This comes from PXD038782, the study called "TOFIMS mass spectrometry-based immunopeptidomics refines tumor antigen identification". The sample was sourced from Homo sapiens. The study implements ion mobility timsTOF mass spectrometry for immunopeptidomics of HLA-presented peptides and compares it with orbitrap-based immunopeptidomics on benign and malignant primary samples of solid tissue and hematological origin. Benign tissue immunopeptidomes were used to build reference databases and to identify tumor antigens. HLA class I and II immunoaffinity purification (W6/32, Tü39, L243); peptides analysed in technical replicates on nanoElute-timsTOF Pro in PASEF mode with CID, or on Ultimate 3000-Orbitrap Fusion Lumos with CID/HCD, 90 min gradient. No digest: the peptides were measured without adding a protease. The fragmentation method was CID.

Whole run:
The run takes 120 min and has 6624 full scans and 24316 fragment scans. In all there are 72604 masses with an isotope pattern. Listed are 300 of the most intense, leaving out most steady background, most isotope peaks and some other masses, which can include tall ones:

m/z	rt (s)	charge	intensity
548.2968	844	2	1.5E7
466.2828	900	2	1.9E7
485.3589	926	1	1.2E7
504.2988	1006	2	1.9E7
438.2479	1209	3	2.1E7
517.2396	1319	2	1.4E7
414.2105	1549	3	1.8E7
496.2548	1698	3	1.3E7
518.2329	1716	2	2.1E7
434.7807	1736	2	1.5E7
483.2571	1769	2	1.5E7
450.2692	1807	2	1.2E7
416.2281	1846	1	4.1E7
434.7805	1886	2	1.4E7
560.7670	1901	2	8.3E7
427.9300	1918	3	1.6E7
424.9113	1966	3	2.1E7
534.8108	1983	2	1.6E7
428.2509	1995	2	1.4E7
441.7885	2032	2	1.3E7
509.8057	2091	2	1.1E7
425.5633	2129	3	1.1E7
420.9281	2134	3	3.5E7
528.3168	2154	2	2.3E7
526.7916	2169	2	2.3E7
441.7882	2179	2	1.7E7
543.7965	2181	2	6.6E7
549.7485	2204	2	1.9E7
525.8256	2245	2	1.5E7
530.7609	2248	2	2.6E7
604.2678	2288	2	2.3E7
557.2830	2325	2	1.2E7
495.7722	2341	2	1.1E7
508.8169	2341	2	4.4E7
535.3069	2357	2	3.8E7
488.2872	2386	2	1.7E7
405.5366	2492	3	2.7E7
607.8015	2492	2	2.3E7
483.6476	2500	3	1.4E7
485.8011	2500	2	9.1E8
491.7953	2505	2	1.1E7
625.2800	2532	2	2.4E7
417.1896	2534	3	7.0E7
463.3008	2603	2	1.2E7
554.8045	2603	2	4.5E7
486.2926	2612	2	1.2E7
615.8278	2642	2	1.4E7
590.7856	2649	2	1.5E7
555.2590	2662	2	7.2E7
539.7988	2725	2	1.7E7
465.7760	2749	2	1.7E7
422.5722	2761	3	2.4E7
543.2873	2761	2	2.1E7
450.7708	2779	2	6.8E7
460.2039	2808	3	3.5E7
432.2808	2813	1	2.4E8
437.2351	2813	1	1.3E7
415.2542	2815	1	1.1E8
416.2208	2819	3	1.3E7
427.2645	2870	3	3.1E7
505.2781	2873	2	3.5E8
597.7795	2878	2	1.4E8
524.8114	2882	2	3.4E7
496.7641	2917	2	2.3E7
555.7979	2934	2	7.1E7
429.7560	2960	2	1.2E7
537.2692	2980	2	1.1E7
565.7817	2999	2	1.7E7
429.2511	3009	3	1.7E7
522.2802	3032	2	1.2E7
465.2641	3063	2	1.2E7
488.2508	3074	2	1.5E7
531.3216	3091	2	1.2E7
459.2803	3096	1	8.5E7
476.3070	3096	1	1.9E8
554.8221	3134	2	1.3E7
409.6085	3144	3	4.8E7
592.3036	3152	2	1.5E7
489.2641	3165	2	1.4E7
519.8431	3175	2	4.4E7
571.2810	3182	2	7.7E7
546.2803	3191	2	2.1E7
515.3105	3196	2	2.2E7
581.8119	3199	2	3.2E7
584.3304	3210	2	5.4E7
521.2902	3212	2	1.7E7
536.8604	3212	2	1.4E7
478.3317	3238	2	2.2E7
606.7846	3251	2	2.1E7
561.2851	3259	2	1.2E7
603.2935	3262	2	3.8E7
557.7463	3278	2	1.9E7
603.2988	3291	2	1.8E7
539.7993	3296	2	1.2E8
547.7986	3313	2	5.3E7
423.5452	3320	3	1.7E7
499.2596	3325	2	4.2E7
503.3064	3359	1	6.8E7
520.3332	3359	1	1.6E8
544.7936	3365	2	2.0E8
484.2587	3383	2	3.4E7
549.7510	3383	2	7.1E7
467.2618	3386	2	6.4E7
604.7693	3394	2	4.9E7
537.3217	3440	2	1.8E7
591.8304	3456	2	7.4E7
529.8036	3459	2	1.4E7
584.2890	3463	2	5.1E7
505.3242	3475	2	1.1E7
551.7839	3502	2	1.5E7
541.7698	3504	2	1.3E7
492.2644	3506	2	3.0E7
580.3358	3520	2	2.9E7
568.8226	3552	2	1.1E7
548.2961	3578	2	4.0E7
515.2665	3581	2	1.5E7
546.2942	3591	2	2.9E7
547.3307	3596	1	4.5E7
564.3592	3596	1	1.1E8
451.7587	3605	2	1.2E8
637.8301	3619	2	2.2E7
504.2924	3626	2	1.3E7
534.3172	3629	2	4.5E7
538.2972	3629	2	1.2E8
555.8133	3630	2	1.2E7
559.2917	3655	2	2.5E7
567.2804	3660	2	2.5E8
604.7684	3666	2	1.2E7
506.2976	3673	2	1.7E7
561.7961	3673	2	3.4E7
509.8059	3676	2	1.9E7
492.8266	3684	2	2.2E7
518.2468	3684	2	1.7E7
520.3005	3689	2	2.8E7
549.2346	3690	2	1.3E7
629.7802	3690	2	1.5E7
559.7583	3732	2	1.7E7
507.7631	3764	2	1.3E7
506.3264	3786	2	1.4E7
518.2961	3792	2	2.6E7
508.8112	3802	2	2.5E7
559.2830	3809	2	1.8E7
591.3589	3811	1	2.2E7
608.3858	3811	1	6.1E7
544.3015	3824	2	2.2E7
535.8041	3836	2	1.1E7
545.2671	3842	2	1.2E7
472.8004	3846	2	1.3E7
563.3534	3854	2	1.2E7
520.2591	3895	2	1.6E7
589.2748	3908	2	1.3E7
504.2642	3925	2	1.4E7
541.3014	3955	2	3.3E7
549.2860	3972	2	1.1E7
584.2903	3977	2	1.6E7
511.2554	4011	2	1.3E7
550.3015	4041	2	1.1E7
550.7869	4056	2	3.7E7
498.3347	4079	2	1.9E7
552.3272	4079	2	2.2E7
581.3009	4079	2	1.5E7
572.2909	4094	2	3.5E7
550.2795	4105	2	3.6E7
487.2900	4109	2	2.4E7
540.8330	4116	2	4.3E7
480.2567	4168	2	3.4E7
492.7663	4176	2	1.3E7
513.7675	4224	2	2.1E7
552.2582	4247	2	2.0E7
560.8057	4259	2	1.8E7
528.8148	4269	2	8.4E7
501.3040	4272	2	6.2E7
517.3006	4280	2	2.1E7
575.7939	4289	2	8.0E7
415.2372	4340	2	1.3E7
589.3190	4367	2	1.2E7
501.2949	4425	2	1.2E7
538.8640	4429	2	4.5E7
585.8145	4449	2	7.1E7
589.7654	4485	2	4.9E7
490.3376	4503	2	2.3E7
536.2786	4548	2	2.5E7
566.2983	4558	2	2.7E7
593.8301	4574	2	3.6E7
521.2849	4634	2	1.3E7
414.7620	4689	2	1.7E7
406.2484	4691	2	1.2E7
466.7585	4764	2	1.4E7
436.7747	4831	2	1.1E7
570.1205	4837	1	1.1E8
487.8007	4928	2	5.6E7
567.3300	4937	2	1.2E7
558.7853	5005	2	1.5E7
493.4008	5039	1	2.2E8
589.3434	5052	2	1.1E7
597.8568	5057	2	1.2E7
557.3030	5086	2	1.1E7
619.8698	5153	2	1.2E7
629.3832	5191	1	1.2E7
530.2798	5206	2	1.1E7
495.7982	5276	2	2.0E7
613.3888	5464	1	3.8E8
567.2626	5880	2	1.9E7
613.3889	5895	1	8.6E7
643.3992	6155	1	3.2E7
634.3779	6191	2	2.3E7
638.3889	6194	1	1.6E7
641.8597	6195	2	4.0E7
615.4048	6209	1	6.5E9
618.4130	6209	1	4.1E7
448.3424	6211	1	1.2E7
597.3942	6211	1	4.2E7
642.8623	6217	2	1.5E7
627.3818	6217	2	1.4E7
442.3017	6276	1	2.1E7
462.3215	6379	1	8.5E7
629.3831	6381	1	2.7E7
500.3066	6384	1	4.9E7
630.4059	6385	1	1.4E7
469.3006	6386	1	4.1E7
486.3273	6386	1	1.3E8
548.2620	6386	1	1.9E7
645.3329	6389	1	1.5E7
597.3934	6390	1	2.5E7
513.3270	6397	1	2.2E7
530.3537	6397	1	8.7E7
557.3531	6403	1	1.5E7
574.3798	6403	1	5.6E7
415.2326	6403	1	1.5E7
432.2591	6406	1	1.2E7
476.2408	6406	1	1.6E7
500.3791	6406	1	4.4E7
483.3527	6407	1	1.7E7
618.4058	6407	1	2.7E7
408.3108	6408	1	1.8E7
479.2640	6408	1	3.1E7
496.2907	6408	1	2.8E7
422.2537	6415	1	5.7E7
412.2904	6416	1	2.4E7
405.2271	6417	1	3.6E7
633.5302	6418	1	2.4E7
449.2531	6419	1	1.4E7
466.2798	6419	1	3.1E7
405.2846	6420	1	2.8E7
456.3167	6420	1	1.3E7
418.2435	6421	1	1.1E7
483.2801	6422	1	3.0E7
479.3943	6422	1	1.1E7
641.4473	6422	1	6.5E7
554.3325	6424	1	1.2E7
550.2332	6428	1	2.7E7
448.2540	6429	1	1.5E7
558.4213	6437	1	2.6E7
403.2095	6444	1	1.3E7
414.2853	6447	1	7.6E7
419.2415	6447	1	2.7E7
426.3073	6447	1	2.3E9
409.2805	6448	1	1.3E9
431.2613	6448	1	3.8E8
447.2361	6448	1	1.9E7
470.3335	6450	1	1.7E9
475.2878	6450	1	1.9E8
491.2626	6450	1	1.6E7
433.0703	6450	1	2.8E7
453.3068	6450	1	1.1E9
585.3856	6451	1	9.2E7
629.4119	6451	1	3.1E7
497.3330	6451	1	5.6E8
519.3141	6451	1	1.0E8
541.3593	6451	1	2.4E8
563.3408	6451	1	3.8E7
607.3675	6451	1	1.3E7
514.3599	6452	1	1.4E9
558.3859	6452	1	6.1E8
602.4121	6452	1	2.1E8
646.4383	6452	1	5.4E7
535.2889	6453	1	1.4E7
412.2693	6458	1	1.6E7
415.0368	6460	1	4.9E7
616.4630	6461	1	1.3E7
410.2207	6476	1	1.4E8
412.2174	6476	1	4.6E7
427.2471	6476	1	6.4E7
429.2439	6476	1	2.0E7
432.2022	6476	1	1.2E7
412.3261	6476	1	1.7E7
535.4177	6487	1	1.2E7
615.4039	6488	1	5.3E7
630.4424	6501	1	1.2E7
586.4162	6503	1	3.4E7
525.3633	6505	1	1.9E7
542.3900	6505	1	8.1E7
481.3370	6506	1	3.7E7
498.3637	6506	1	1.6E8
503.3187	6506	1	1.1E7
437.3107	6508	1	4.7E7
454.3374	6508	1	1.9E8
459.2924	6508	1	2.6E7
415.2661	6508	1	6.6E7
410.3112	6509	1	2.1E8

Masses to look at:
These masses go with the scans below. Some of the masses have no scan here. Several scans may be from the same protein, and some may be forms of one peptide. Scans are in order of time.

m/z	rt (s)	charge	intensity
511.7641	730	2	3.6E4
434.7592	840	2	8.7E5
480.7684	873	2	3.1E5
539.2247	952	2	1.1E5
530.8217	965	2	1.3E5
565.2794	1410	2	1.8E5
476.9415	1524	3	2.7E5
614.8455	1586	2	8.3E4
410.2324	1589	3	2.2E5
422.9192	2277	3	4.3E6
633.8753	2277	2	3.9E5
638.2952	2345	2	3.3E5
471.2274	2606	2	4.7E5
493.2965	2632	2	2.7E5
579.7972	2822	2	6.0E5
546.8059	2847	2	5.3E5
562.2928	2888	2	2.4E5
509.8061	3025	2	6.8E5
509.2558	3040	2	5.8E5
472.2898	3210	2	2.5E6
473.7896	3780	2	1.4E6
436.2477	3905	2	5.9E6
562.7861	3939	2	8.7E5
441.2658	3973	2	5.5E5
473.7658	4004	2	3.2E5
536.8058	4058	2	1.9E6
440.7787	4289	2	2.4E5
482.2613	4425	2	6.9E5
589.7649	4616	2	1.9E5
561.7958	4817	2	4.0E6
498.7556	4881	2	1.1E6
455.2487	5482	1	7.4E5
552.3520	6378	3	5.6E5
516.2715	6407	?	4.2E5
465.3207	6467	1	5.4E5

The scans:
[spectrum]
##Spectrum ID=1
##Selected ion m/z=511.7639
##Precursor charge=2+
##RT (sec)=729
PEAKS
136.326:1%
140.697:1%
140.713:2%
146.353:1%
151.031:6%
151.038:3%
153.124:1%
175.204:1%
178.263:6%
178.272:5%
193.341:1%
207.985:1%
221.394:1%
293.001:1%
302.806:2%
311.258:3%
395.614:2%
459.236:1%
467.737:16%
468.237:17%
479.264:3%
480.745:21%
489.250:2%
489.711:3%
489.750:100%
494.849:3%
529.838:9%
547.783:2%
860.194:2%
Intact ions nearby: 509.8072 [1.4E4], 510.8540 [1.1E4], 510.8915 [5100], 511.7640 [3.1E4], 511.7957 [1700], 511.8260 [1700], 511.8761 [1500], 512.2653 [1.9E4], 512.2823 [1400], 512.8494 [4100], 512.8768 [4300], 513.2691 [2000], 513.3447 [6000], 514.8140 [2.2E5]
Candidates: unidentified

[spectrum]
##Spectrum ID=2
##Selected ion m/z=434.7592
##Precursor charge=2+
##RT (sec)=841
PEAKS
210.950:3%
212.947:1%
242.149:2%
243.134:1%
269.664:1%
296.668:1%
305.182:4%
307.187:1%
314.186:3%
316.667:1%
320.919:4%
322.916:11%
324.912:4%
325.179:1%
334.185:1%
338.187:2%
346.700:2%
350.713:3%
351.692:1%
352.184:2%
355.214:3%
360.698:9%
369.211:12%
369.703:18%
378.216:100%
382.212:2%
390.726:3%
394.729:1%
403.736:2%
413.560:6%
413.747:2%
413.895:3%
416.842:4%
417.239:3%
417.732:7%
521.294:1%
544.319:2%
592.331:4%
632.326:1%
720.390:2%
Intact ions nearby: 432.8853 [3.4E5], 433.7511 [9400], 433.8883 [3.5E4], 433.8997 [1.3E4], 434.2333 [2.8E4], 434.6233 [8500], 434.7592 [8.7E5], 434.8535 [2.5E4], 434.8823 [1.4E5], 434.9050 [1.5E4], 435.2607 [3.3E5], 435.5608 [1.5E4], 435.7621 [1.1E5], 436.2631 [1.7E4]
Candidates:
- APRRGAQL, 99%
Protein: Tumor suppressor ARF (CDKN2A, Q8N726)
Ion assignments: 369.21 = b7++ | 360.70 = b7-NH3++ | 305.18 = b6++ | 592.33 = b6-NH3+ | 350.71 = y6++ | 390.73 = y7-NH3++ | 544.32 = y5+ | 720.39 = b7-NH3+ | 242.15 = y2-H2O+ | 296.67 = b6-NH3++ | 269.66 = b5++ | 243.13 = y2-NH3+ | 307.19 = b3-H2O+ | 521.29 = b5-NH3+

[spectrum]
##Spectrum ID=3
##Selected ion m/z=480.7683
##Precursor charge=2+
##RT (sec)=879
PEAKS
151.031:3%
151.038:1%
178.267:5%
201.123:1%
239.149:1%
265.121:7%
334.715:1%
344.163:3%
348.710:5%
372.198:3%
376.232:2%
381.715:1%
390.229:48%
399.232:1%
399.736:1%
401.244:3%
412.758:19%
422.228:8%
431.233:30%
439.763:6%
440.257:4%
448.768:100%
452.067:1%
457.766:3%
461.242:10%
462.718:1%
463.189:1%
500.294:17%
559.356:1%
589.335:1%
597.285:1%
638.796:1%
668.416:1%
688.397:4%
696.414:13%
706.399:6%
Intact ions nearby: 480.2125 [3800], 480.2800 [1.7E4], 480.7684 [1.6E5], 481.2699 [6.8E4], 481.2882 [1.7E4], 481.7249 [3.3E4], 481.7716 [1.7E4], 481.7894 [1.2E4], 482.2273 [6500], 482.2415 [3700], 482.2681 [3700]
Candidates:
- RSQKPVM[Oxidation]V, 98%
Protein: Large ribosomal subunit protein eL28 (RPL28, P46779)
Ion assignments: 448.77 = prec-CH4SO++ | 500.29 = b4+ | 696.41 = b6+ | 461.24 = y4+ | 422.23 = b7++ | 265.12 = y2+ | 348.71 = b6++ | 344.16 = internal PVM[Oxidation] | 372.20 = b3+ | 668.42 = a6+ | 201.12 = y2-CH4SO+ | 589.34 = y5+

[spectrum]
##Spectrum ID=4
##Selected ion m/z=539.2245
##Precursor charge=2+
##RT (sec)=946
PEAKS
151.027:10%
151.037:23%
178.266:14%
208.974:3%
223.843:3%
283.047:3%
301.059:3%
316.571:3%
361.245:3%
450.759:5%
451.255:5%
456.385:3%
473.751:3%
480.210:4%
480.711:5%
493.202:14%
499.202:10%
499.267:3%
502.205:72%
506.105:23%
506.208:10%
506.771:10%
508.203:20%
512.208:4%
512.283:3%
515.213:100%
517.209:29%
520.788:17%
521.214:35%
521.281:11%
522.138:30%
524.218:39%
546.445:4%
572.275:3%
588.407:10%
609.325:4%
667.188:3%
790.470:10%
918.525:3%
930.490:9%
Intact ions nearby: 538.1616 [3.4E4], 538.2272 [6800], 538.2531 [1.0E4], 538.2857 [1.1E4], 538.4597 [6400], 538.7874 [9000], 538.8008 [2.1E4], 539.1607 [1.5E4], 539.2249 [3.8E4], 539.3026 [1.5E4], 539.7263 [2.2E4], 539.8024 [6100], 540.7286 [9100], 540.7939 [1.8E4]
Candidates: unidentified
Several fragments fit a peptide of similar m/z: GTQSDKVTLK, charge 2, m/z 538.80; its peaks: 361.25 = y3+ | 588.41 = y5+ | 790.47 = y7+ | 918.53 = y8+ | 930.49 = b9+

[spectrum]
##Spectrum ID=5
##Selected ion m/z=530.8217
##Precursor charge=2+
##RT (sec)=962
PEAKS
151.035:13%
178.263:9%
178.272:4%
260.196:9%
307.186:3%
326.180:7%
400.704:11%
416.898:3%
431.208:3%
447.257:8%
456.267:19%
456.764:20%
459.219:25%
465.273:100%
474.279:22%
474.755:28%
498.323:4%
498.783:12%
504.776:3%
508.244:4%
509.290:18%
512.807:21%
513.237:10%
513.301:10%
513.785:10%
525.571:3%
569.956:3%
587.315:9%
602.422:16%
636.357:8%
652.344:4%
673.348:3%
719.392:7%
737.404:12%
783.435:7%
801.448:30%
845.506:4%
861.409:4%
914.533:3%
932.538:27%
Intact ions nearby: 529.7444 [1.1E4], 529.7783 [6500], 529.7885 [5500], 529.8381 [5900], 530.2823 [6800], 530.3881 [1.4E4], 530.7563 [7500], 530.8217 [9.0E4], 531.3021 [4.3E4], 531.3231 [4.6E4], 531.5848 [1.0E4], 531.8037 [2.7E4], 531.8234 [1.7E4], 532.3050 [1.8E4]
Candidates:
- KSQDKTLKI, 99%
Protein: Monoglyceride lipase (MGLL, Q99685)
Ion assignments: 465.27 = b8++ | 801.45 = b7+ | 932.54 = y8+ | 459.22 = b4+ | 456.76 = b8-NH3++ | 456.27 = b8-H2O++ | 602.42 = y5+ | 260.20 = y2+ | 587.32 = b5+ | 326.18 = b3-H2O+ | 783.44 = b7-H2O+ | 845.51 = y7+ | 914.53 = y8-H2O+

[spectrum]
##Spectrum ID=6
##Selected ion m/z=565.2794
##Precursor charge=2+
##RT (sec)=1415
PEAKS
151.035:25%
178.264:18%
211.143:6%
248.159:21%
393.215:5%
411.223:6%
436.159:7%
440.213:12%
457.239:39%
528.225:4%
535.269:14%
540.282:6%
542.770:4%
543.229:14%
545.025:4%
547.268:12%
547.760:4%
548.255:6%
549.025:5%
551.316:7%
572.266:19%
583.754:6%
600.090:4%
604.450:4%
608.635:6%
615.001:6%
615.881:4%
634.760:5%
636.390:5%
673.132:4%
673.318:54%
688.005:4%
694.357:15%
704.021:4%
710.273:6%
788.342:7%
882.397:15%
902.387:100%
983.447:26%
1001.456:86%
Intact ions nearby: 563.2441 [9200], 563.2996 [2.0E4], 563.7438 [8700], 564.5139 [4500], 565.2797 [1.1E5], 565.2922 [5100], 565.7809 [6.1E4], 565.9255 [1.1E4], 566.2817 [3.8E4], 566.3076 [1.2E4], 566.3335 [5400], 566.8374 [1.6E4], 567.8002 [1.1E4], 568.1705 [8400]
Candidates:
- KVNDDFYTK, 99%
Protein: Protein shisa-9 (SHISA9, B4DS77)
Ion assignments: 902.39 = y7+ | 1001.46 = y8+ | 673.32 = y5+ | 457.24 = b4+ | 983.45 = b8+ | 248.16 = y2+ | 572.27 = b5+ | 882.40 = b7+ | 440.21 = b4-NH3+ | 788.34 = y6+ | 540.28 = y4-H2O+ | 411.22 = y3+ | 211.14 = b2-NH3+ | 393.22 = y3-H2O+

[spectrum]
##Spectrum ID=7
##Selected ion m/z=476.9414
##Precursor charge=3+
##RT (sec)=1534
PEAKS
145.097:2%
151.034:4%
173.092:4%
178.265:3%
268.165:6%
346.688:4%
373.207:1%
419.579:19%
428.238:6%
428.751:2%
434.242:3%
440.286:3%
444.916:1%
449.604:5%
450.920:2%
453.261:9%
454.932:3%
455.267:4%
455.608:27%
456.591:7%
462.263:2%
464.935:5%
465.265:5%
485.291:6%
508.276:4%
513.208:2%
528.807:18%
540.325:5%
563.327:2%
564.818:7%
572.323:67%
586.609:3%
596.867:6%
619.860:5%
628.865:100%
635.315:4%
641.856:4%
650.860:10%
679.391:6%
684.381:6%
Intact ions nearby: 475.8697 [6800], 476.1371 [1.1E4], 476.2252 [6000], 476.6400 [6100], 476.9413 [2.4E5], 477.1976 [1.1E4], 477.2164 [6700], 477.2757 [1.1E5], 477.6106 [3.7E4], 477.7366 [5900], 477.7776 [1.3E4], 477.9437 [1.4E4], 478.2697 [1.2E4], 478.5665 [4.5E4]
Candidates:
- ATLSSIRHM[Oxidation]IRK, 99%
Protein: Large ribosomal subunit protein eL28 (RPL28, P46779)
Ion assignments: 628.87 = y10++ | 572.32 = y9++ | 455.61 = prec-CH4SO+++ | 419.58 = y10+++ | 528.81 = y8++ | 453.26 = y11+++ | 596.87 = y10-CH4SO++ | 268.17 = b3-H2O+ | 679.39 = y11++ | 485.29 = y7++ | 619.86 = y10-H2O++ | 540.33 = y9-CH4SO++ | 173.09 = b2+ | 641.86 = b11++ | 428.75 = y6++ | 145.10 = a2+ | 563.33 = y4+ | 373.21 = b4+

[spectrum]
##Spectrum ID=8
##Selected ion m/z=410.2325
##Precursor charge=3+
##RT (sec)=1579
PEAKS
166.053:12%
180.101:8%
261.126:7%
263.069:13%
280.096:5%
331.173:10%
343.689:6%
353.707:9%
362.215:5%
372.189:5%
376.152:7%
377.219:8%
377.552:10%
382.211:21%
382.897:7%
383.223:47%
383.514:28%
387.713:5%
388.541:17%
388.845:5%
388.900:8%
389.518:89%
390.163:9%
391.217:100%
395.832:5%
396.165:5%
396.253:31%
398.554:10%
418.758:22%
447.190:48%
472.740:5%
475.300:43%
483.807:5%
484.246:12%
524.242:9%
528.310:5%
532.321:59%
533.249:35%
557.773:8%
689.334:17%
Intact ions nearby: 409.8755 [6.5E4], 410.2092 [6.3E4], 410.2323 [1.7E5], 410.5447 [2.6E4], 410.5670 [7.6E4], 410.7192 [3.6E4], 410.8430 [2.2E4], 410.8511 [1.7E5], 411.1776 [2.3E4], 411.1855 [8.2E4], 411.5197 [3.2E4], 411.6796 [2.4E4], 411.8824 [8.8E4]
Candidates:
- KPRNVQILNM[Oxidation], 90%
Protein: Mitochondrial import inner membrane translocase subunit Tim23 (TIMM23, O14925)
Ion assignments: 532.32 = b9++ | 475.30 = b8++ | 418.76 = b7++ | 263.07 = y2-NH3+ | 166.05 = y1+ | 353.71 = b6-NH3++ | 388.90 = prec-CH4SO+++ | 376.15 = y3-NH3+ | 362.22 = b6++ | 280.10 = y2+

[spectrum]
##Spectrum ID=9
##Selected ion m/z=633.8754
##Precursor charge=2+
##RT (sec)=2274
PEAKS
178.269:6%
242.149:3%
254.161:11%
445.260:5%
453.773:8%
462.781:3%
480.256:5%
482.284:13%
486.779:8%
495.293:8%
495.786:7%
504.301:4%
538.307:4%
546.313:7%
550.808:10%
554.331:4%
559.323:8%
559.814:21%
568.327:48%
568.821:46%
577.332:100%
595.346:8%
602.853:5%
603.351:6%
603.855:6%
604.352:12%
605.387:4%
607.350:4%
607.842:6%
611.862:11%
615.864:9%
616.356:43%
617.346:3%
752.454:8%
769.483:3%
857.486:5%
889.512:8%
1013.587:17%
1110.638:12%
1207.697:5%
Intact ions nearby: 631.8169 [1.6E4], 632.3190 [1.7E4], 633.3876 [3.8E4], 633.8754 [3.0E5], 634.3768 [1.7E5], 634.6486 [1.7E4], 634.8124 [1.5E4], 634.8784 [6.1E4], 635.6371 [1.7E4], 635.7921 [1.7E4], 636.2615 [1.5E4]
Candidates:
- RPRLVFHTQL, 99%
Protein: PDZ domain-containing protein GIPC1 (GIPC1, O14908)
Ion assignments: 568.33 = b9++ | 559.81 = b9-NH3++ | 1013.59 = y8+ | 1110.64 = y9+ | 254.16 = b2+ | 752.45 = b6-NH3+ | 453.77 = b7++ | 889.51 = b7-NH3+ | 559.32 = b9-H2O++ | 495.29 = b8-H2O++ | 495.79 = b8-NH3++ | 480.26 = y4-H2O+ | 857.49 = y7+ | 445.26 = b7-NH3++ | 605.39 = b5-NH3+ | 504.30 = b8++ | 242.15 = y2-H2O+ | 769.48 = b6+

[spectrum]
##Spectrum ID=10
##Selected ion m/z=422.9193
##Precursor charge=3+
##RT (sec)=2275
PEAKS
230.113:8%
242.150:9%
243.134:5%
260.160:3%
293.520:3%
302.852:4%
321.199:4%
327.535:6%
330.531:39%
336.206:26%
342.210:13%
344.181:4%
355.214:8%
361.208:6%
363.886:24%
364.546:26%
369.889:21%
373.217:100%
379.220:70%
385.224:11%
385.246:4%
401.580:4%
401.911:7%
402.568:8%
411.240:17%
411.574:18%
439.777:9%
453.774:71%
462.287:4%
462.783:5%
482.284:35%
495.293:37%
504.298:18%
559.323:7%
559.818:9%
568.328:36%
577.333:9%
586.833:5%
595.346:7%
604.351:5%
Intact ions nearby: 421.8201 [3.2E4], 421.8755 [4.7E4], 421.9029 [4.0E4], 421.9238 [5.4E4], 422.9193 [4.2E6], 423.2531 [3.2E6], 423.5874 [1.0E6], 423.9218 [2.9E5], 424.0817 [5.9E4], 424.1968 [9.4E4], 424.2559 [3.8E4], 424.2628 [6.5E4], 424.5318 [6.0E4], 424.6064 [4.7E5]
The same neutral mass as scan 9, at another charge and at about the same time. The peaks in common include scan 9's b7++, b8++ and b9++.
Candidates:
- RPRLVFHTQL, 90%
Protein: PDZ domain-containing protein GIPC1 (GIPC1, O14908)
Ion assignments: 453.77 = b7++ | 495.29 = b8-H2O++ | 568.33 = b9++ | 504.30 = b8++ | 559.82 = b9-NH3++ | 242.15 = y2-H2O+ | 559.32 = b9-H2O++ | 361.21 = y3+ | 243.13 = y2-NH3+ | 385.25 = b6++ | 344.18 = y3-NH3+ | 260.16 = y2+

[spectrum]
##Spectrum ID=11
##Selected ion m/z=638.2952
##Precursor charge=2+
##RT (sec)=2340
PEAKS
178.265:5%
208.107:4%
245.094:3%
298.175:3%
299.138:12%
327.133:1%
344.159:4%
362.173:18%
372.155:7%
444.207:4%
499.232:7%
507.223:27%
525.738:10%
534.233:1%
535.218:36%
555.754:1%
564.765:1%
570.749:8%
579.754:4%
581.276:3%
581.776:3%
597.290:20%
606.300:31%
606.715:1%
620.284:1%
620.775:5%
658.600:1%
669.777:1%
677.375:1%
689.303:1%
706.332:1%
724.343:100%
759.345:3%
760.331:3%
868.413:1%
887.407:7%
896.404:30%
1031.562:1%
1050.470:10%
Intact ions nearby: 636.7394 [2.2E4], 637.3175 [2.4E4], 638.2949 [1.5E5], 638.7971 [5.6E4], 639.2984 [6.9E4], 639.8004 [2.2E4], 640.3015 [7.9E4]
Candidates:
- QPYYPQHPM[Oxidation]V, 99%
Protein: Nuclear factor of activated T-cells, cytoplasmic 2 (NFATC2, Q13469)
Ion assignments: 724.34 = y6+ | 535.22 = b4-NH3+ | 896.40 = b7-H2O+ | 362.17 = y3+ | 299.14 = internal YY-CO | 525.74 = y8++ | 1050.47 = y8+ | 570.75 = b9-H2O++ | 372.16 = b3-NH3+ | 887.41 = y7+ | 499.23 = y4+ | 444.21 = y7++ | 579.75 = b9++ | 208.11 = b2-H2O+ | 760.33 = b6-NH3+ | 298.18 = y3-CH4SO+ | 245.09 = internal PM[Oxidation] | 759.35 = b6-H2O+ | 534.23 = b4-H2O+ | 327.13 = internal YY

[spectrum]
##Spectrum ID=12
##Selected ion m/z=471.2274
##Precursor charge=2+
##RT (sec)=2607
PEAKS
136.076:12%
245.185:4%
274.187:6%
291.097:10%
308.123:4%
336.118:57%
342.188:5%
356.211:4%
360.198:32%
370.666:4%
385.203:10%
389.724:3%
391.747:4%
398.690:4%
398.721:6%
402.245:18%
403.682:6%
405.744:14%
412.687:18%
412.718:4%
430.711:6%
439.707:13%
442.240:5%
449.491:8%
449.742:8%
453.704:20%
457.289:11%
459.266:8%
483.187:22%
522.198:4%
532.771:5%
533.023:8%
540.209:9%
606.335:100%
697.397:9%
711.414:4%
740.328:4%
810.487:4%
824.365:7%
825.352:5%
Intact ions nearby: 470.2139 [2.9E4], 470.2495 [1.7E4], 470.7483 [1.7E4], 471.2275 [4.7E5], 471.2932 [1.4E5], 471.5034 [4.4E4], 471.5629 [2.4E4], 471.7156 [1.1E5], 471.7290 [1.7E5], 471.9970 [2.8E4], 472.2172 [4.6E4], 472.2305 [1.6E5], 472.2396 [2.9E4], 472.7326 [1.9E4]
Candidates:
- DGYFGGARV, 99%
Protein: Phosphorylase b kinase regulatory subunit alpha, skeletal muscle isoform (PHKA1, P46020) (or a close relative)
Ion assignments: 606.34 = y6+ | 336.12 = b3+ | 483.19 = b4+ | 402.25 = y4+ | 412.69 = b8++ | 136.08 = Y immonium | 385.20 = y7++ | 540.21 = b5+ | 459.27 = y5+ | 824.37 = b8+ | 403.68 = b8-H2O++ | 274.19 = y2+ | 442.24 = y5-NH3+ | 342.19 = internal GGAR | 522.20 = b5-H2O+ | 308.12 = a3+

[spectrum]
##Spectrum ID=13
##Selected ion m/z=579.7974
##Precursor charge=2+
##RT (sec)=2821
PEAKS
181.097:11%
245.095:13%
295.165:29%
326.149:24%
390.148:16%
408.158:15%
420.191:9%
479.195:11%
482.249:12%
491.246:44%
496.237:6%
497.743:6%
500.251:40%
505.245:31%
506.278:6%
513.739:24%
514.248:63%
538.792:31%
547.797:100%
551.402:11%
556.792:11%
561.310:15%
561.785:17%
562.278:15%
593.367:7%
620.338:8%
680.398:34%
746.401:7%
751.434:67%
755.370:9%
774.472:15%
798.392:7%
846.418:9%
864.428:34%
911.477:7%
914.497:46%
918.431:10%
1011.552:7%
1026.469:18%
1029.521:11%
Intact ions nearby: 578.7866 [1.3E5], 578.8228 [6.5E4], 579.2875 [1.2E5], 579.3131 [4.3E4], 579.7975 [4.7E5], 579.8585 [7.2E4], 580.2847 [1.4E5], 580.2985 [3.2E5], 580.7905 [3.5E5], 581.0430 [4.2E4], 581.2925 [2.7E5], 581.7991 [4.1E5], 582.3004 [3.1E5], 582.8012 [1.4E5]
Candidates:
- M[Oxidation]PYASKGLYL, 99%
Protein: von Willebrand factor (VWF, P04275)
Ion assignments: 547.80 = prec-CH4SO++ | 751.43 = y7+ | 514.25 = b9++ | 914.50 = y8+ | 680.40 = y6+ | 864.43 = b8+ | 505.25 = b9-H2O++ | 295.17 = y2+ | 390.15 = b3-H2O+ | 408.16 = b3+ | 245.10 = b2+ | 181.10 = b2-CH4SO+ | 479.20 = b4+ | 846.42 = b8-H2O+ | 593.37 = y5+ | 1011.55 = y9+ | 506.28 = y9++

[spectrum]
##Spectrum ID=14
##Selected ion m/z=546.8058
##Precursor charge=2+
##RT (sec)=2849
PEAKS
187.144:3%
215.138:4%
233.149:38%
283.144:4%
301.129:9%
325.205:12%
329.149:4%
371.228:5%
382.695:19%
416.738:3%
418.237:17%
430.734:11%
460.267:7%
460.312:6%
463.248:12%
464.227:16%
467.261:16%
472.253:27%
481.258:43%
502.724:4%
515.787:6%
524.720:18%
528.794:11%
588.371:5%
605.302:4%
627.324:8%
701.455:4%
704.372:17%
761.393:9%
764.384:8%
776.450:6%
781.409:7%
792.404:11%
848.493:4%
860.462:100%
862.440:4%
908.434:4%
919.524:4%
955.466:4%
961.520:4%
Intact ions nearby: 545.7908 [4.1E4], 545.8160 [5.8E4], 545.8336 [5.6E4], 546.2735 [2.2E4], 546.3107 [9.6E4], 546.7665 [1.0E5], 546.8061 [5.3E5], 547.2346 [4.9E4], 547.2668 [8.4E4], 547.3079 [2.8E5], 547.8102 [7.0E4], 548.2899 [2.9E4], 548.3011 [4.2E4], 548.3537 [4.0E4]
Candidates:
- TPRSYVGVTL, 99%
Protein: Phosphatidylinositol N-acetylglucosaminyltransferase subunit C (PIGC, Q92535)
Ion assignments: 860.46 = b8+ | 481.26 = b9++ | 233.15 = y2+ | 472.25 = b9-H2O++ | 704.37 = b6+ | 430.73 = b8++ | 761.39 = b7+ | 371.23 = y4-H2O+ | 605.30 = b5+ | 215.14 = y2-H2O+
Likely co-fragmented peptide: ATAM[Oxidation]LQSLLK, charge 2, m/z 546.31; its peaks: 460.31 = y4+ | 588.37 = y5+ | 701.46 = y6+ | 848.49 = y7+ | 919.52 = y8+

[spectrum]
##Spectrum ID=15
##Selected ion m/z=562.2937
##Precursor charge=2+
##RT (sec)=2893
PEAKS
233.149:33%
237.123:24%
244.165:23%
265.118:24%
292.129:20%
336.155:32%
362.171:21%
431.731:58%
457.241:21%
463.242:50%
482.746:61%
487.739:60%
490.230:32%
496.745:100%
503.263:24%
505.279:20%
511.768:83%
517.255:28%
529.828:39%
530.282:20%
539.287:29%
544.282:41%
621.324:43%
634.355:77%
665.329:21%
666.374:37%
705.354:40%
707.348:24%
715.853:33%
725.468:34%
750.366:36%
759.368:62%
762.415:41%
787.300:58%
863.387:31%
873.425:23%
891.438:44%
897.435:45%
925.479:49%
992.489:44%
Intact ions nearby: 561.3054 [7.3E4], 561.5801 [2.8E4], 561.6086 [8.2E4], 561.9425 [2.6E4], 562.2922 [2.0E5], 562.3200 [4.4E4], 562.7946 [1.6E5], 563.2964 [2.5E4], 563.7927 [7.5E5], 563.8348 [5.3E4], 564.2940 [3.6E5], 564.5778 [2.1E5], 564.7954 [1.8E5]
Candidates:
- TPYQSKWTI, 99%
Protein: Replication protein A 70 kDa DNA-binding subunit (RPA1, P27694)
Ion assignments: 496.75 = b8++ | 511.77 = y8++ | 634.36 = y5+ | 487.74 = b8-H2O++ | 463.24 = y7++ | 925.48 = y7+ | 891.44 = b7+ | 992.49 = b8+ | 762.42 = y6+ | 705.35 = b6+ | 233.15 = y2+ | 490.23 = b4+ | 503.26 = internal SKWT | 873.43 = b7-H2O+ | 362.17 = b3+ | 292.13 = internal YQ

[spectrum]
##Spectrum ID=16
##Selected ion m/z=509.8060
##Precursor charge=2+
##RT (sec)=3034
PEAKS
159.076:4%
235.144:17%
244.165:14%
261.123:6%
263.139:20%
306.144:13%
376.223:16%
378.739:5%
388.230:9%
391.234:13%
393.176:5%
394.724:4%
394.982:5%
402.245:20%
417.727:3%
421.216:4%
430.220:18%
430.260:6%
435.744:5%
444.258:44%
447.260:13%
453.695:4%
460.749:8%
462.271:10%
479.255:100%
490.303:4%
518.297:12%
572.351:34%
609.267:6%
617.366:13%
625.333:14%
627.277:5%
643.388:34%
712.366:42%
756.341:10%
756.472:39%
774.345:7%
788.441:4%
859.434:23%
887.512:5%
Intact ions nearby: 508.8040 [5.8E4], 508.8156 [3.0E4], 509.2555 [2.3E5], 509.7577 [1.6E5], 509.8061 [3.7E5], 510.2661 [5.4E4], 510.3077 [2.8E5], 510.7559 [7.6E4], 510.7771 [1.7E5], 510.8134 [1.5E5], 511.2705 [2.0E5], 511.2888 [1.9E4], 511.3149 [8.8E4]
Candidates:
- VYLAAVNRL, 99%
Protein: Plexin-D1 (PLXND1, Q9Y4D7)
Ion assignments: 444.26 = b8++ | 756.47 = y7+ | 643.39 = y6+ | 572.35 = y5+ | 402.25 = y3+ | 263.14 = b2+ | 235.14 = a2+ | 376.22 = b3+ | 617.37 = b6+ | 447.26 = b4+ | 518.30 = b5+ | 887.51 = b8+ | 378.74 = y7++ | 435.74 = b8-NH3++ | 490.30 = a5+
Likely co-fragmented peptide: TGFSYAFPK, charge 2, m/z 509.26; its peaks: 159.08 = b2+ | 244.17 = y2+ | 306.14 = b3+ | 391.23 = y3+ | 393.18 = b4+ | 462.27 = y4+ | 625.33 = y5+ | 627.28 = b6+ | 712.37 = y6+ | 774.35 = b7+ | 859.43 = y7+

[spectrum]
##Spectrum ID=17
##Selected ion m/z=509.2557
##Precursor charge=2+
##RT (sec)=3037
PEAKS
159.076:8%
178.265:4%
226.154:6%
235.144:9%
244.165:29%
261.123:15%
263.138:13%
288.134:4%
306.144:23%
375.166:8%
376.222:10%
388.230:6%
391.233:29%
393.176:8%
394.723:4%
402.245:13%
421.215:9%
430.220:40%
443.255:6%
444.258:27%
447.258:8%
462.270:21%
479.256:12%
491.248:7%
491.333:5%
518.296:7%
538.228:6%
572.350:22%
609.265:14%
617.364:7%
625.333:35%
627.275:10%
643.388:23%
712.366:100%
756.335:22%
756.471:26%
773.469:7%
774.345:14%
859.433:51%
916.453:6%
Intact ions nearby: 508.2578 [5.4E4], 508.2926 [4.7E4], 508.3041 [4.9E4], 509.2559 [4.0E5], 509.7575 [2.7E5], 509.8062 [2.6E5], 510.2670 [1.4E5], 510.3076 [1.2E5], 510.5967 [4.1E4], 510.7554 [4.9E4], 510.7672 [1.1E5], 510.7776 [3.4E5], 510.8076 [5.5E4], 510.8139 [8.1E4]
Candidates:
- TGFSYAFPK, 99%
Protein: Monocarboxylate transporter 4 (SLC16A3, O15427)
Ion assignments: 712.37 = y6+ | 859.43 = y7+ | 430.22 = y7++ | 625.33 = y5+ | 391.23 = y3+ | 244.17 = y2+ | 444.26 = y4-H2O+ | 306.14 = b3+ | 756.34 = b7-H2O+ | 462.27 = y4+ | 609.27 = b6-H2O+ | 774.35 = b7+ | 627.28 = b6+ | 421.22 = y7-H2O++ | 159.08 = b2+ | 375.17 = b4-H2O+ | 393.18 = b4+ | 916.45 = y8+ | 538.23 = b5-H2O+ | 226.15 = y2-H2O+ | 288.13 = b3-H2O+
Likely co-fragmented peptide: VYLAAVNRL, charge 2, m/z 509.81; its peaks: 263.14 = b2+ | 376.22 = b3+ | 402.25 = y3+ | 447.26 = b4+ | 518.30 = b5+ | 572.35 = y5+ | 617.36 = b6+ | 643.39 = y6+ | 756.47 = y7+

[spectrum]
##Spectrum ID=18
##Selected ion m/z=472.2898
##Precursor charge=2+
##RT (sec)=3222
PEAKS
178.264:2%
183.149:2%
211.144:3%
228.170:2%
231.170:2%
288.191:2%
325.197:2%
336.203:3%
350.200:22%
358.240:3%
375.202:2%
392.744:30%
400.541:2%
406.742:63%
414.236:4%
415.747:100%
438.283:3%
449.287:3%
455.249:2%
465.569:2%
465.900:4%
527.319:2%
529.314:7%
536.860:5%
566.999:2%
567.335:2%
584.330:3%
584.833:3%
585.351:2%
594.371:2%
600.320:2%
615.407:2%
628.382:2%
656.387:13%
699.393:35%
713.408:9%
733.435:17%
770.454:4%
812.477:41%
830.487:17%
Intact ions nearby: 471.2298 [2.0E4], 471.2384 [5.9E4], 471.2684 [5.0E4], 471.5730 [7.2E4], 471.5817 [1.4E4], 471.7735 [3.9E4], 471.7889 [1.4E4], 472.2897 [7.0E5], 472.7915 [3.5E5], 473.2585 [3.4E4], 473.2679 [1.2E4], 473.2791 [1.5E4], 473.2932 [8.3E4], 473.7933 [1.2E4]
Candidates:
- IPARFAGVL, 99%
Protein: von Willebrand factor (VWF, P04275)
Ion assignments: 415.75 = y8++ | 406.74 = b8++ | 812.48 = b8+ | 733.44 = y7+ | 830.49 = y8+ | 656.39 = b6+ | 713.41 = b7+ | 211.14 = b2+ | 438.28 = b4+ | 585.35 = b5+ | 600.32 = internal PARFAG | 231.17 = y2+ | 183.15 = a2+ | 375.20 = internal FAGV | 567.34 = b5-H2O+ | 288.19 = y3+ | 325.20 = internal PAR

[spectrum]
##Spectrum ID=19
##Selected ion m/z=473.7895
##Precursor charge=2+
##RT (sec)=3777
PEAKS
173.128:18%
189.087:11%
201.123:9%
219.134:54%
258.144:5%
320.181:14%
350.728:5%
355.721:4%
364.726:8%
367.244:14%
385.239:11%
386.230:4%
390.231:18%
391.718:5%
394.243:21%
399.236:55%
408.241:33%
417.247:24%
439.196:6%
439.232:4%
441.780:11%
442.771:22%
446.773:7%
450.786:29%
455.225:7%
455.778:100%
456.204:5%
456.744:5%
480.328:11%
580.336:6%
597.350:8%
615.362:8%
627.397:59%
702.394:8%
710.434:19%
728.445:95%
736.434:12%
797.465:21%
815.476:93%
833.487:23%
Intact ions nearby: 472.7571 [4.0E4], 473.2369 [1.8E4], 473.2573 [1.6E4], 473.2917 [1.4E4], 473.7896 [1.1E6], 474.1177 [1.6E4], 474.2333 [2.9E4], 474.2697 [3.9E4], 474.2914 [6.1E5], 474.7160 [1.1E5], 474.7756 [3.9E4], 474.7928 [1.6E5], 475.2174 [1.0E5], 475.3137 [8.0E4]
Candidates:
- LPRIFTSI, 99%
Protein: Prohibitin 1 (PHB1, P35232)
Ion assignments: 728.45 = b6+ | 815.48 = b7+ | 627.40 = b5+ | 399.24 = b7-H2O++ | 219.13 = y2+ | 408.24 = b7++ | 417.25 = y7++ | 833.49 = y7+ | 797.47 = b7-H2O+ | 710.43 = b6-H2O+ | 367.24 = b3+ | 320.18 = y3+ | 736.43 = y6+ | 480.33 = b4+ | 189.09 = internal TS | 201.12 = y2-H2O+ | 702.39 = internal PRIFTS | 615.36 = internal PRIFT | 364.73 = b6++ | 580.34 = y5+ | 355.72 = b6-H2O++

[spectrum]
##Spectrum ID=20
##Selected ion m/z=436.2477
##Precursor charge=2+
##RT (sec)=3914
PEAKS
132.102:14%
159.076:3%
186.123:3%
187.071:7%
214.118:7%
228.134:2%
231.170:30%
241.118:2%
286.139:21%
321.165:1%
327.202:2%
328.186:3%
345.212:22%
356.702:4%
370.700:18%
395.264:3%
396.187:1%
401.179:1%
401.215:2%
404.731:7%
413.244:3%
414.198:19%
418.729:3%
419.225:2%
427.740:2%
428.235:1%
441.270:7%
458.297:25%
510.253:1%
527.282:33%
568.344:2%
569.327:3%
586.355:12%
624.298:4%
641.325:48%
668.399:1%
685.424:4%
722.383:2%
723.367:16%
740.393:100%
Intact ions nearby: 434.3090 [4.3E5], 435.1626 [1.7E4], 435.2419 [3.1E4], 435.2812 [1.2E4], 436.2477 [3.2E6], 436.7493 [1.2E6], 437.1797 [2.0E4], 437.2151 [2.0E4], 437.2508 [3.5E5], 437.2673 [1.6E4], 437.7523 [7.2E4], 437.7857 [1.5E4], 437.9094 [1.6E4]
Candidates:
- DAVQLNVI, 99%
Protein: Fatty acyl-CoA reductase 1 (FAR1, Q8WVX9)
Ion assignments: 740.39 = b7+ | 641.33 = b6+ | 527.28 = b5+ | 231.17 = y2+ | 458.30 = y4+ | 345.21 = y3+ | 286.14 = b3+ | 414.20 = b4+ | 723.37 = b7-NH3+ | 132.10 = y1+ | 586.36 = y5+ | 441.27 = y4-NH3+ | 187.07 = b2+ | 214.12 = internal NV | 685.42 = y6+ | 624.30 = b6-NH3+ | 569.33 = y5-NH3+ | 159.08 = a2+ | 186.12 = internal NV-CO | 328.19 = y3-NH3+ | 327.20 = y3-H2O+ | 228.13 = internal VQ | 722.38 = b7-H2O+ | 668.40 = y6-NH3+ | 396.19 = b4-H2O+ | 510.25 = b5-NH3+

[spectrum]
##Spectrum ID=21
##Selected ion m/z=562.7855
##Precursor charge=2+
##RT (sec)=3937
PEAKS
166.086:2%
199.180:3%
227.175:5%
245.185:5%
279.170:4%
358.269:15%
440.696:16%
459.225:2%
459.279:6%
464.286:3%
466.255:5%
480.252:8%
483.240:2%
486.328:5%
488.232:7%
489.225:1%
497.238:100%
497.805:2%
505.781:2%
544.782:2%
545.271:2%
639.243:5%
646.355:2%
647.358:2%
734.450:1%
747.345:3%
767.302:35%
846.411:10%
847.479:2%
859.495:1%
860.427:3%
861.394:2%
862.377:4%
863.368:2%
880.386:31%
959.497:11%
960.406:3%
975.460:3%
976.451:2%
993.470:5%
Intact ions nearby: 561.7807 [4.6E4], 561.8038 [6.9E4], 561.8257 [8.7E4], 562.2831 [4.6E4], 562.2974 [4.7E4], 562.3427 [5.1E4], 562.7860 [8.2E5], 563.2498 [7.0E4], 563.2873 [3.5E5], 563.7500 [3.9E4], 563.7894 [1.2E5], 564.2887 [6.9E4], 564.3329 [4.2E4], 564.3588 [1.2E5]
Candidates:
- EYM[Oxidation]QAQLLL, 99%
Protein: tRNA (cytidine(32)/guanosine(34)-2'-O)-methyltransferase (FTSJ1, Q9UET6)
Ion assignments: 767.30 = b6+ | 880.39 = b7+ | 358.27 = y3+ | 486.33 = y4+ | 639.24 = b5+ | 993.47 = b8+ | 245.19 = y2+ | 227.18 = y2-H2O+ | 862.38 = b7-H2O+ | 975.46 = b8-H2O+ | 976.45 = b8-NH3+

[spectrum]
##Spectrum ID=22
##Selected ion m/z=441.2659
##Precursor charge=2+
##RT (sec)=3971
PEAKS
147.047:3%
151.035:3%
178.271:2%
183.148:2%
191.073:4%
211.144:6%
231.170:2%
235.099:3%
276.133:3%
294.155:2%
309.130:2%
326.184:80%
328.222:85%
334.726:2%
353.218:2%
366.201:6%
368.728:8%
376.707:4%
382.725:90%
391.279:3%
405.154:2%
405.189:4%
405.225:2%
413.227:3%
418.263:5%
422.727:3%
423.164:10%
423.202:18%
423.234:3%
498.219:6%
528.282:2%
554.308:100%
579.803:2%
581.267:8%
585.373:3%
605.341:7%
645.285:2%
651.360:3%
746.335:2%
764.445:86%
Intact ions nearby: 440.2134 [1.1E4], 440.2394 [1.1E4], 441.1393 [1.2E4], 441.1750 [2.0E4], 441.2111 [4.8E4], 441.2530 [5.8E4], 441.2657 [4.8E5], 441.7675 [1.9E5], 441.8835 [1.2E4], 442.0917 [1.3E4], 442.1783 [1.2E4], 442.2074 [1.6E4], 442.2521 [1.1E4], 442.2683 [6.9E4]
Candidates:
- HGVFLPLV, 90%
Protein: Sushi domain-containing protein 6 (SUSD6, Q92537)
Ion assignments: 554.31 = b5+ | 382.73 = b7++ | 764.45 = b7+ | 328.22 = y3+ | 326.18 = b6++ | 211.14 = internal LP | 651.36 = b6+ | 231.17 = y2+ | 294.16 = b3+ | 183.15 = internal LP-CO

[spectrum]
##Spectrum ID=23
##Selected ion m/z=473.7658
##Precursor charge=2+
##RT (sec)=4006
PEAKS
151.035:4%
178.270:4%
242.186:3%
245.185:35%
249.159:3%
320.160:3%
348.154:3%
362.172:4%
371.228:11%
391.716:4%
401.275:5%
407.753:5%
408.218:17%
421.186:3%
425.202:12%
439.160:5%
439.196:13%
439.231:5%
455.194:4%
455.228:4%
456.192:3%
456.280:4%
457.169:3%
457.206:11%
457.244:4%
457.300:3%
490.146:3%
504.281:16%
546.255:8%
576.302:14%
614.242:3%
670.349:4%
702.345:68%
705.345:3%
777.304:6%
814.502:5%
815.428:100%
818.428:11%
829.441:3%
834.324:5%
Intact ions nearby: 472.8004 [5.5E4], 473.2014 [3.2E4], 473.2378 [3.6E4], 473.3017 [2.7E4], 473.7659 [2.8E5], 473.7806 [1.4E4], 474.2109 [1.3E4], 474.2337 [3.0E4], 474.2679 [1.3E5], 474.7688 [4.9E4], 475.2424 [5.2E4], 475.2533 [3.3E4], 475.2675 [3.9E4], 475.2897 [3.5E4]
Candidates:
- YPSPTGVLI, 95%
Protein: Pre-mRNA-processing-splicing factor 8 (PRPF8, Q6P2Q9)
Ion assignments: 815.43 = b8+ | 702.35 = b7+ | 245.19 = y2+ | 371.23 = internal TGVL | 546.26 = b5+ | 401.28 = y4+ | 348.15 = b3+ | 320.16 = a3+

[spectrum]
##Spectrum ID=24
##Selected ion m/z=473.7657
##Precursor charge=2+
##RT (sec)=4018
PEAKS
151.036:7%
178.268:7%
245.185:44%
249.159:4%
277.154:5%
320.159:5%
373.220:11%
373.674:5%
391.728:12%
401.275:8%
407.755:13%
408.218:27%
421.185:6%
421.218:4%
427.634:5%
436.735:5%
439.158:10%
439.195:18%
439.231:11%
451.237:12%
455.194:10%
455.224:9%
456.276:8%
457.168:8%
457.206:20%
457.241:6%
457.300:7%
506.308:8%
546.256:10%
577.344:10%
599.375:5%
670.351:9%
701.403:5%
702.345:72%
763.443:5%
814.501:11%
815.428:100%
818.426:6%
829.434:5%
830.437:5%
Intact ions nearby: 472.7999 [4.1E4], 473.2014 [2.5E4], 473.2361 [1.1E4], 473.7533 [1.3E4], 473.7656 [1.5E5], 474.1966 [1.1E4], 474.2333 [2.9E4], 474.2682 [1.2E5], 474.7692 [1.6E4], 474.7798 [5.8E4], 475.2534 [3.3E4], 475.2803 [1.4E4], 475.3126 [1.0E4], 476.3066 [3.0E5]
The same precursor as scan 23 and at about the same time. The peaks in common include that scan's b5+, b7+, b8+, y2+ and y4+.
Candidates:
- YPSPTGVLI, 95%
Protein: Pre-mRNA-processing-splicing factor 8 (PRPF8, Q6P2Q9)
Ion assignments: 815.43 = b8+ | 702.35 = b7+ | 245.19 = y2+ | 546.26 = b5+ | 401.28 = y4+ | 599.38 = y6+ | 320.16 = a3+

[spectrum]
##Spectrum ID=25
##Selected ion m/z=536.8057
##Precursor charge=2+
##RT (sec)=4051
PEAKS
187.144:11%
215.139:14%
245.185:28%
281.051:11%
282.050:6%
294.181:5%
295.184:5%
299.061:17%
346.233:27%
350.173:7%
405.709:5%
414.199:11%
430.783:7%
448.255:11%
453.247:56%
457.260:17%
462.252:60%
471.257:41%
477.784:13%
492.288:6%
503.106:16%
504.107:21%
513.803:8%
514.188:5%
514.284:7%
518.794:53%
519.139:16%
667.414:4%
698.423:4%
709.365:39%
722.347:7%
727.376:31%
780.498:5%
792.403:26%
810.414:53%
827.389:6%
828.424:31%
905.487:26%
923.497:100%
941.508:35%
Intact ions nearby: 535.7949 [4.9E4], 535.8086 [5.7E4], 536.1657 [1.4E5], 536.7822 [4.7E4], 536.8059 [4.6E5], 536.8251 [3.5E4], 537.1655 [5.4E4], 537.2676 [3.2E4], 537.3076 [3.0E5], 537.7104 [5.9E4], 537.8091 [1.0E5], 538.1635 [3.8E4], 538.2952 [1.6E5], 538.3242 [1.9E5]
Candidates:
- EYIHALTLL, 98%
Protein: Exocyst complex component 4 (EXOC4, Q96A65)
Ion assignments: 923.50 = b8-H2O+ | 462.25 = b8-H2O++ | 810.41 = b7-H2O+ | 471.26 = b8++ | 709.37 = b6-H2O+ | 941.51 = b8+ | 828.42 = b7+ | 727.38 = b6+ | 245.19 = y2+ | 346.23 = y3+ | 215.14 = internal LT | 187.14 = internal LT-CO | 780.50 = y7+ | 405.71 = b7-H2O++ | 667.41 = y6+

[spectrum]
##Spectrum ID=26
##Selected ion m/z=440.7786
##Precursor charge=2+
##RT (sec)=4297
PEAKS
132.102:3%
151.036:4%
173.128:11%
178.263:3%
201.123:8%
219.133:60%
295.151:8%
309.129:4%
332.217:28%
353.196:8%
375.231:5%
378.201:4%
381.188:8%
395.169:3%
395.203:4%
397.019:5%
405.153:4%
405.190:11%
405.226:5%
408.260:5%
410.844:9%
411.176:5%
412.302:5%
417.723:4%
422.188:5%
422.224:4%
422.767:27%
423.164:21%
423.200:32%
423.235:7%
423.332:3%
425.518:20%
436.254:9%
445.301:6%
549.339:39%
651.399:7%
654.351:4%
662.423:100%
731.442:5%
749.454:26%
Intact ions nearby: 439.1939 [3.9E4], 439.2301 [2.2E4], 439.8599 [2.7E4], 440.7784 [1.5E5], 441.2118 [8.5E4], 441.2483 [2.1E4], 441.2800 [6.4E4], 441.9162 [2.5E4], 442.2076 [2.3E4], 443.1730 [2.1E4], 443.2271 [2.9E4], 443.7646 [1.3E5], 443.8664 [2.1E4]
Candidates:
- PLQPLISL, 50%
- VPPAALISI, 25%
- LPGAPILSL, 5%
The fragments do not clearly separate these candidates.
Ion assignments (top candidate): 662.42 = b6+ | 219.13 = y2+ | 549.34 = b5+ | 332.22 = y3+ | 749.45 = b7+ | 436.25 = b4+ | 201.12 = y2-H2O+ | 445.30 = y4+ | 408.26 = a4+ | 731.44 = b7-H2O+ | 132.10 = y1+

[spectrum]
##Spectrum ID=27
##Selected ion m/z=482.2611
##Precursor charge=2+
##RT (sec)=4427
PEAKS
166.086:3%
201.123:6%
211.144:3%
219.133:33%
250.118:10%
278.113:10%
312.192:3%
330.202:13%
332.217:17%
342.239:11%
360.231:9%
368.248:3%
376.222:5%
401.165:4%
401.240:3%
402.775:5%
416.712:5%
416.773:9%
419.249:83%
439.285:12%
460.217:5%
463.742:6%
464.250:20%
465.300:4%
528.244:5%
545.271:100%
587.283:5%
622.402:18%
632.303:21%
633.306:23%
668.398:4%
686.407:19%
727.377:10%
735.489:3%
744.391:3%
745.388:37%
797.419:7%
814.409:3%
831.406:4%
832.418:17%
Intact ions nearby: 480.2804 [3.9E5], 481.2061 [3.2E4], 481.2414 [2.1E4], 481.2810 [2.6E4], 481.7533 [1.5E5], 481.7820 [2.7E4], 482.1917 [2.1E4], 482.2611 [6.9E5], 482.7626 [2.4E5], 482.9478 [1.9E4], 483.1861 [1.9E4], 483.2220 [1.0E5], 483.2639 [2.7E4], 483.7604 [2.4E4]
Candidates:
- NYPGLSISL, 99%
Protein: Delta(3,5)-Delta(2,4)-dienoyl-CoA isomerase, mitochondrial (ECH1, Q13011)
Ion assignments: 545.27 = b5+ | 419.25 = y4+ | 745.39 = b7+ | 219.13 = y2+ | 632.30 = b6+ | 686.41 = y7+ | 832.42 = b8+ | 332.22 = y3+ | 727.38 = b7-H2O+ | 278.11 = b2+ | 250.12 = a2+ | 201.12 = y2-H2O+ | 528.24 = b5-NH3+ | 668.40 = y7-H2O+ | 401.24 = y4-H2O+ | 814.41 = b8-H2O+
Likely co-fragmented peptide: AFPPSSPLF, charge 2, m/z 481.75; its peaks: 166.09 = y1+ | 376.22 = y3+ | 587.28 = b6+ | 744.39 = y7+ | 797.42 = b8+

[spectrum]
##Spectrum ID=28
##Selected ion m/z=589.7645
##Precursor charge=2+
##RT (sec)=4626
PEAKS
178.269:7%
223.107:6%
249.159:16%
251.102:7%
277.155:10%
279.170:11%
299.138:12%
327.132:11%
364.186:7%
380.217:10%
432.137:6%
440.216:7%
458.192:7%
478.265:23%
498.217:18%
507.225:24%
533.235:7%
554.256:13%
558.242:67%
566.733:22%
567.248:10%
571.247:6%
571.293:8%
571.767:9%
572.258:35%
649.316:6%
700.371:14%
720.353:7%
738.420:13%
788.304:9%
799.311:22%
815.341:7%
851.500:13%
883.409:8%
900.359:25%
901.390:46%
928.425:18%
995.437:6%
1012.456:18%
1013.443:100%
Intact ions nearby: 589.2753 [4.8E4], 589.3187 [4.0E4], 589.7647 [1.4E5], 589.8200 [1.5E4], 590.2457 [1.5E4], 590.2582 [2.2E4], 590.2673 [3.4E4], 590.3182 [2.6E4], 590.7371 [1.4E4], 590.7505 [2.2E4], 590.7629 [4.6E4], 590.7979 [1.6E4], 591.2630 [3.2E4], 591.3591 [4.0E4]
Candidates:
- SYAASGM[Oxidation]CLLF, 90%
Protein: Sodium- and chloride-dependent GABA transporter 3 (SLC6A11, P48066)
Ion assignments: 1013.44 = b10+ | 900.36 = b9+ | 928.43 = y9+ | 279.17 = y2+ | 251.10 = b2+ | 995.44 = b10-H2O+ | 223.11 = a2+

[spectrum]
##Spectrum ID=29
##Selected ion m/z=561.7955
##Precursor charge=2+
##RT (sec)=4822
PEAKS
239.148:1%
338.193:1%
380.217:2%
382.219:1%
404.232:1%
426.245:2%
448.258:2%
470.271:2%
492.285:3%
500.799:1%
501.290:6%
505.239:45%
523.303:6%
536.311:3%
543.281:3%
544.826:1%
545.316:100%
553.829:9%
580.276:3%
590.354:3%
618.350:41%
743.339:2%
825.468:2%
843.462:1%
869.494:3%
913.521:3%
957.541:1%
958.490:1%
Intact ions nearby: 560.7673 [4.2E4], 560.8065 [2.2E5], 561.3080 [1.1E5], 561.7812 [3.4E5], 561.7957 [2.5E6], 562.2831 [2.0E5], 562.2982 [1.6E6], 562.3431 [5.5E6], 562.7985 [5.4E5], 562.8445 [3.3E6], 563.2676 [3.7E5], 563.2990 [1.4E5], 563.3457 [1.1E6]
Candidates:
- IYLDLPQNF, 90%
Protein: E3 ubiquitin-protein ligase RNF14 (RNF14, Q9UBS8)
Ion assignments: 505.24 = y4+ | 618.35 = b5+ | 590.35 = a5+ | 843.46 = b7+

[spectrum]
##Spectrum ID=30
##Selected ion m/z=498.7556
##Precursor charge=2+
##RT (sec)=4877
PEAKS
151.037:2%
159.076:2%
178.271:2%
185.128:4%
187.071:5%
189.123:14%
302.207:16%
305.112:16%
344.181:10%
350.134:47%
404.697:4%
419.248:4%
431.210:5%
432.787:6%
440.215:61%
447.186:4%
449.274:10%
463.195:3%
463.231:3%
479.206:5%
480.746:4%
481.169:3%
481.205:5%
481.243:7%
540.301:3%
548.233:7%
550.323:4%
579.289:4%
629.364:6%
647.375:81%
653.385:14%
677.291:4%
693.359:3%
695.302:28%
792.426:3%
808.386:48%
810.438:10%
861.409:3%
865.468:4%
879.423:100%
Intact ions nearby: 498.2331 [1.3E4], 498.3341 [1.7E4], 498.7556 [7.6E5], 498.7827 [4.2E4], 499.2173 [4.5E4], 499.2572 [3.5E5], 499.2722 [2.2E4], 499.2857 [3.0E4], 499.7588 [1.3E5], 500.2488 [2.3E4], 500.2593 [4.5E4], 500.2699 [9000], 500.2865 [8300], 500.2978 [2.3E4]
Candidates:
- DAYPTFLAV, 99%
Protein: Arachidonate 5-lipoxygenase-activating protein (ALOX5AP, P20292)
Ion assignments: 879.42 = b8+ | 647.38 = y6+ | 808.39 = b7+ | 350.13 = b3+ | 695.30 = b6+ | 302.21 = y3+ | 189.12 = y2+ | 810.44 = y7+ | 449.27 = y4+ | 548.23 = b5+ | 629.36 = y6-H2O+ | 187.07 = b2+ | 550.32 = y5+ | 677.29 = b6-H2O+ | 447.19 = b4+ | 185.13 = internal LA | 792.43 = y7-H2O+ | 861.41 = b8-H2O+ | 159.08 = a2+

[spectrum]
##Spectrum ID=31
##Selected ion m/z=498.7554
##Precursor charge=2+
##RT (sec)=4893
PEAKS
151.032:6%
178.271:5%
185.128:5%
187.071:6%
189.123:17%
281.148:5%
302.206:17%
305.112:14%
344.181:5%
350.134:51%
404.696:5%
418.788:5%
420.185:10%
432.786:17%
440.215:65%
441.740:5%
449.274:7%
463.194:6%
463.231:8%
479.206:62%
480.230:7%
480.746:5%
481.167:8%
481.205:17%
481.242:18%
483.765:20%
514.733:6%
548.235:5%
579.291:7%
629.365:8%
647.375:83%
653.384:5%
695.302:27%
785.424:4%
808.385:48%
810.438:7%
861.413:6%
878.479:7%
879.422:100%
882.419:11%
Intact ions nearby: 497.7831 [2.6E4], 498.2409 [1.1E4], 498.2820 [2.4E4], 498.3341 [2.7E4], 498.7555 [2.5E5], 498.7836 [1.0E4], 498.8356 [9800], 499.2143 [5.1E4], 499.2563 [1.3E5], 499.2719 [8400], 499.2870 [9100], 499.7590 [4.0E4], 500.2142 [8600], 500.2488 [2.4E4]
The same precursor as scan 30 and at about the same time. Recurring here: scan 30's b6+, b7+, b8+, y2+, y3+, y4+, y6+ and y7+.
Candidates:
- DAYPTFLAV, 99%
Protein: Arachidonate 5-lipoxygenase-activating protein (ALOX5AP, P20292)
Ion assignments: 879.42 = b8+ | 647.38 = y6+ | 350.13 = b3+ | 808.39 = b7+ | 695.30 = b6+ | 189.12 = y2+ | 302.21 = y3+ | 629.37 = y6-H2O+ | 449.27 = y4+ | 810.44 = y7+ | 861.41 = b8-H2O+ | 187.07 = b2+ | 548.24 = b5+ | 185.13 = internal LA

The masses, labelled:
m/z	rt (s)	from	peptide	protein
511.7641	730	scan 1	unassigned	-
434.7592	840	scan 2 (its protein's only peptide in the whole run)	APRRGAQL	CDKN2A (rests on one peptide)
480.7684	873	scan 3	RSQKPVM[Oxidation]V	RPL28
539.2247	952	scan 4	unassigned	-
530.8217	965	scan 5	KSQDKTLKI	MGLL
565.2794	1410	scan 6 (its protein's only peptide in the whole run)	KVNDDFYTK	SHISA9 (rests on one peptide)
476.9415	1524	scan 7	ATLSSIRHM[Oxidation]IRK	RPL28
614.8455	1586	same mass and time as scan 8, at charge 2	KPRNVQILNM[Oxidation]	TIMM23
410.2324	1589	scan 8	KPRNVQILNM[Oxidation]	TIMM23
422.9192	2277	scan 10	RPRLVFHTQL	GIPC1
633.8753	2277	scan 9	RPRLVFHTQL	GIPC1
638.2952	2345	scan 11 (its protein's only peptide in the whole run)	QPYYPQHPM[Oxidation]V	NFATC2 (rests on one peptide)
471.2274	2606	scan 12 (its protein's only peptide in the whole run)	DGYFGGARV	PHKA1 (or a close relative) (rests on one peptide)
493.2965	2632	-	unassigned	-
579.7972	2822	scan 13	M[Oxidation]PYASKGLYL	VWF
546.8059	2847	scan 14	TPRSYVGVTL	PIGC
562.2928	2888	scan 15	TPYQSKWTI	RPA1
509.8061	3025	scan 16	VYLAAVNRL	PLXND1
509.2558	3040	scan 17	TGFSYAFPK	SLC16A3
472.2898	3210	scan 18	IPARFAGVL	VWF
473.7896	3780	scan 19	LPRIFTSI	PHB1
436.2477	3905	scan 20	DAVQLNVI	FAR1
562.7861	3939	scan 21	EYM[Oxidation]QAQLLL	FTSJ1
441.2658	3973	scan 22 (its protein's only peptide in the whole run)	HGVFLPLV	SUSD6 (rests on one peptide)
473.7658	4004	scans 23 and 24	YPSPTGVLI	PRPF8
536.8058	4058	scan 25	EYIHALTLL	EXOC4
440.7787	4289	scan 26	PLQPLISL (uncertain)	-
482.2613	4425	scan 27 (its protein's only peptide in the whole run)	NYPGLSISL	ECH1 (rests on one peptide)
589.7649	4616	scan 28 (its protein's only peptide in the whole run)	SYAASGM[Oxidation]CLLF	SLC6A11 (rests on one peptide)
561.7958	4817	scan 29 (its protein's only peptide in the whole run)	IYLDLPQNF	RNF14 (rests on one peptide)
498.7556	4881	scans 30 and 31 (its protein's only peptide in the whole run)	DAYPTFLAV	ALOX5AP (rests on one peptide)
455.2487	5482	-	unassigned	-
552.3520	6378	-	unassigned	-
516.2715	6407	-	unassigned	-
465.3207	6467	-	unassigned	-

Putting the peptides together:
- Scans 3 and 7: 2 peptides of Large ribosomal subunit protein eL28 (RPL28, P46779). These scans cover residues 88-99 and 119-126 of its 137 residues.
- Scans 13 and 18: 2 peptides of von Willebrand factor (VWF, P04275). These scans cover residues 2-10 and 111-120 of its 2813 residues.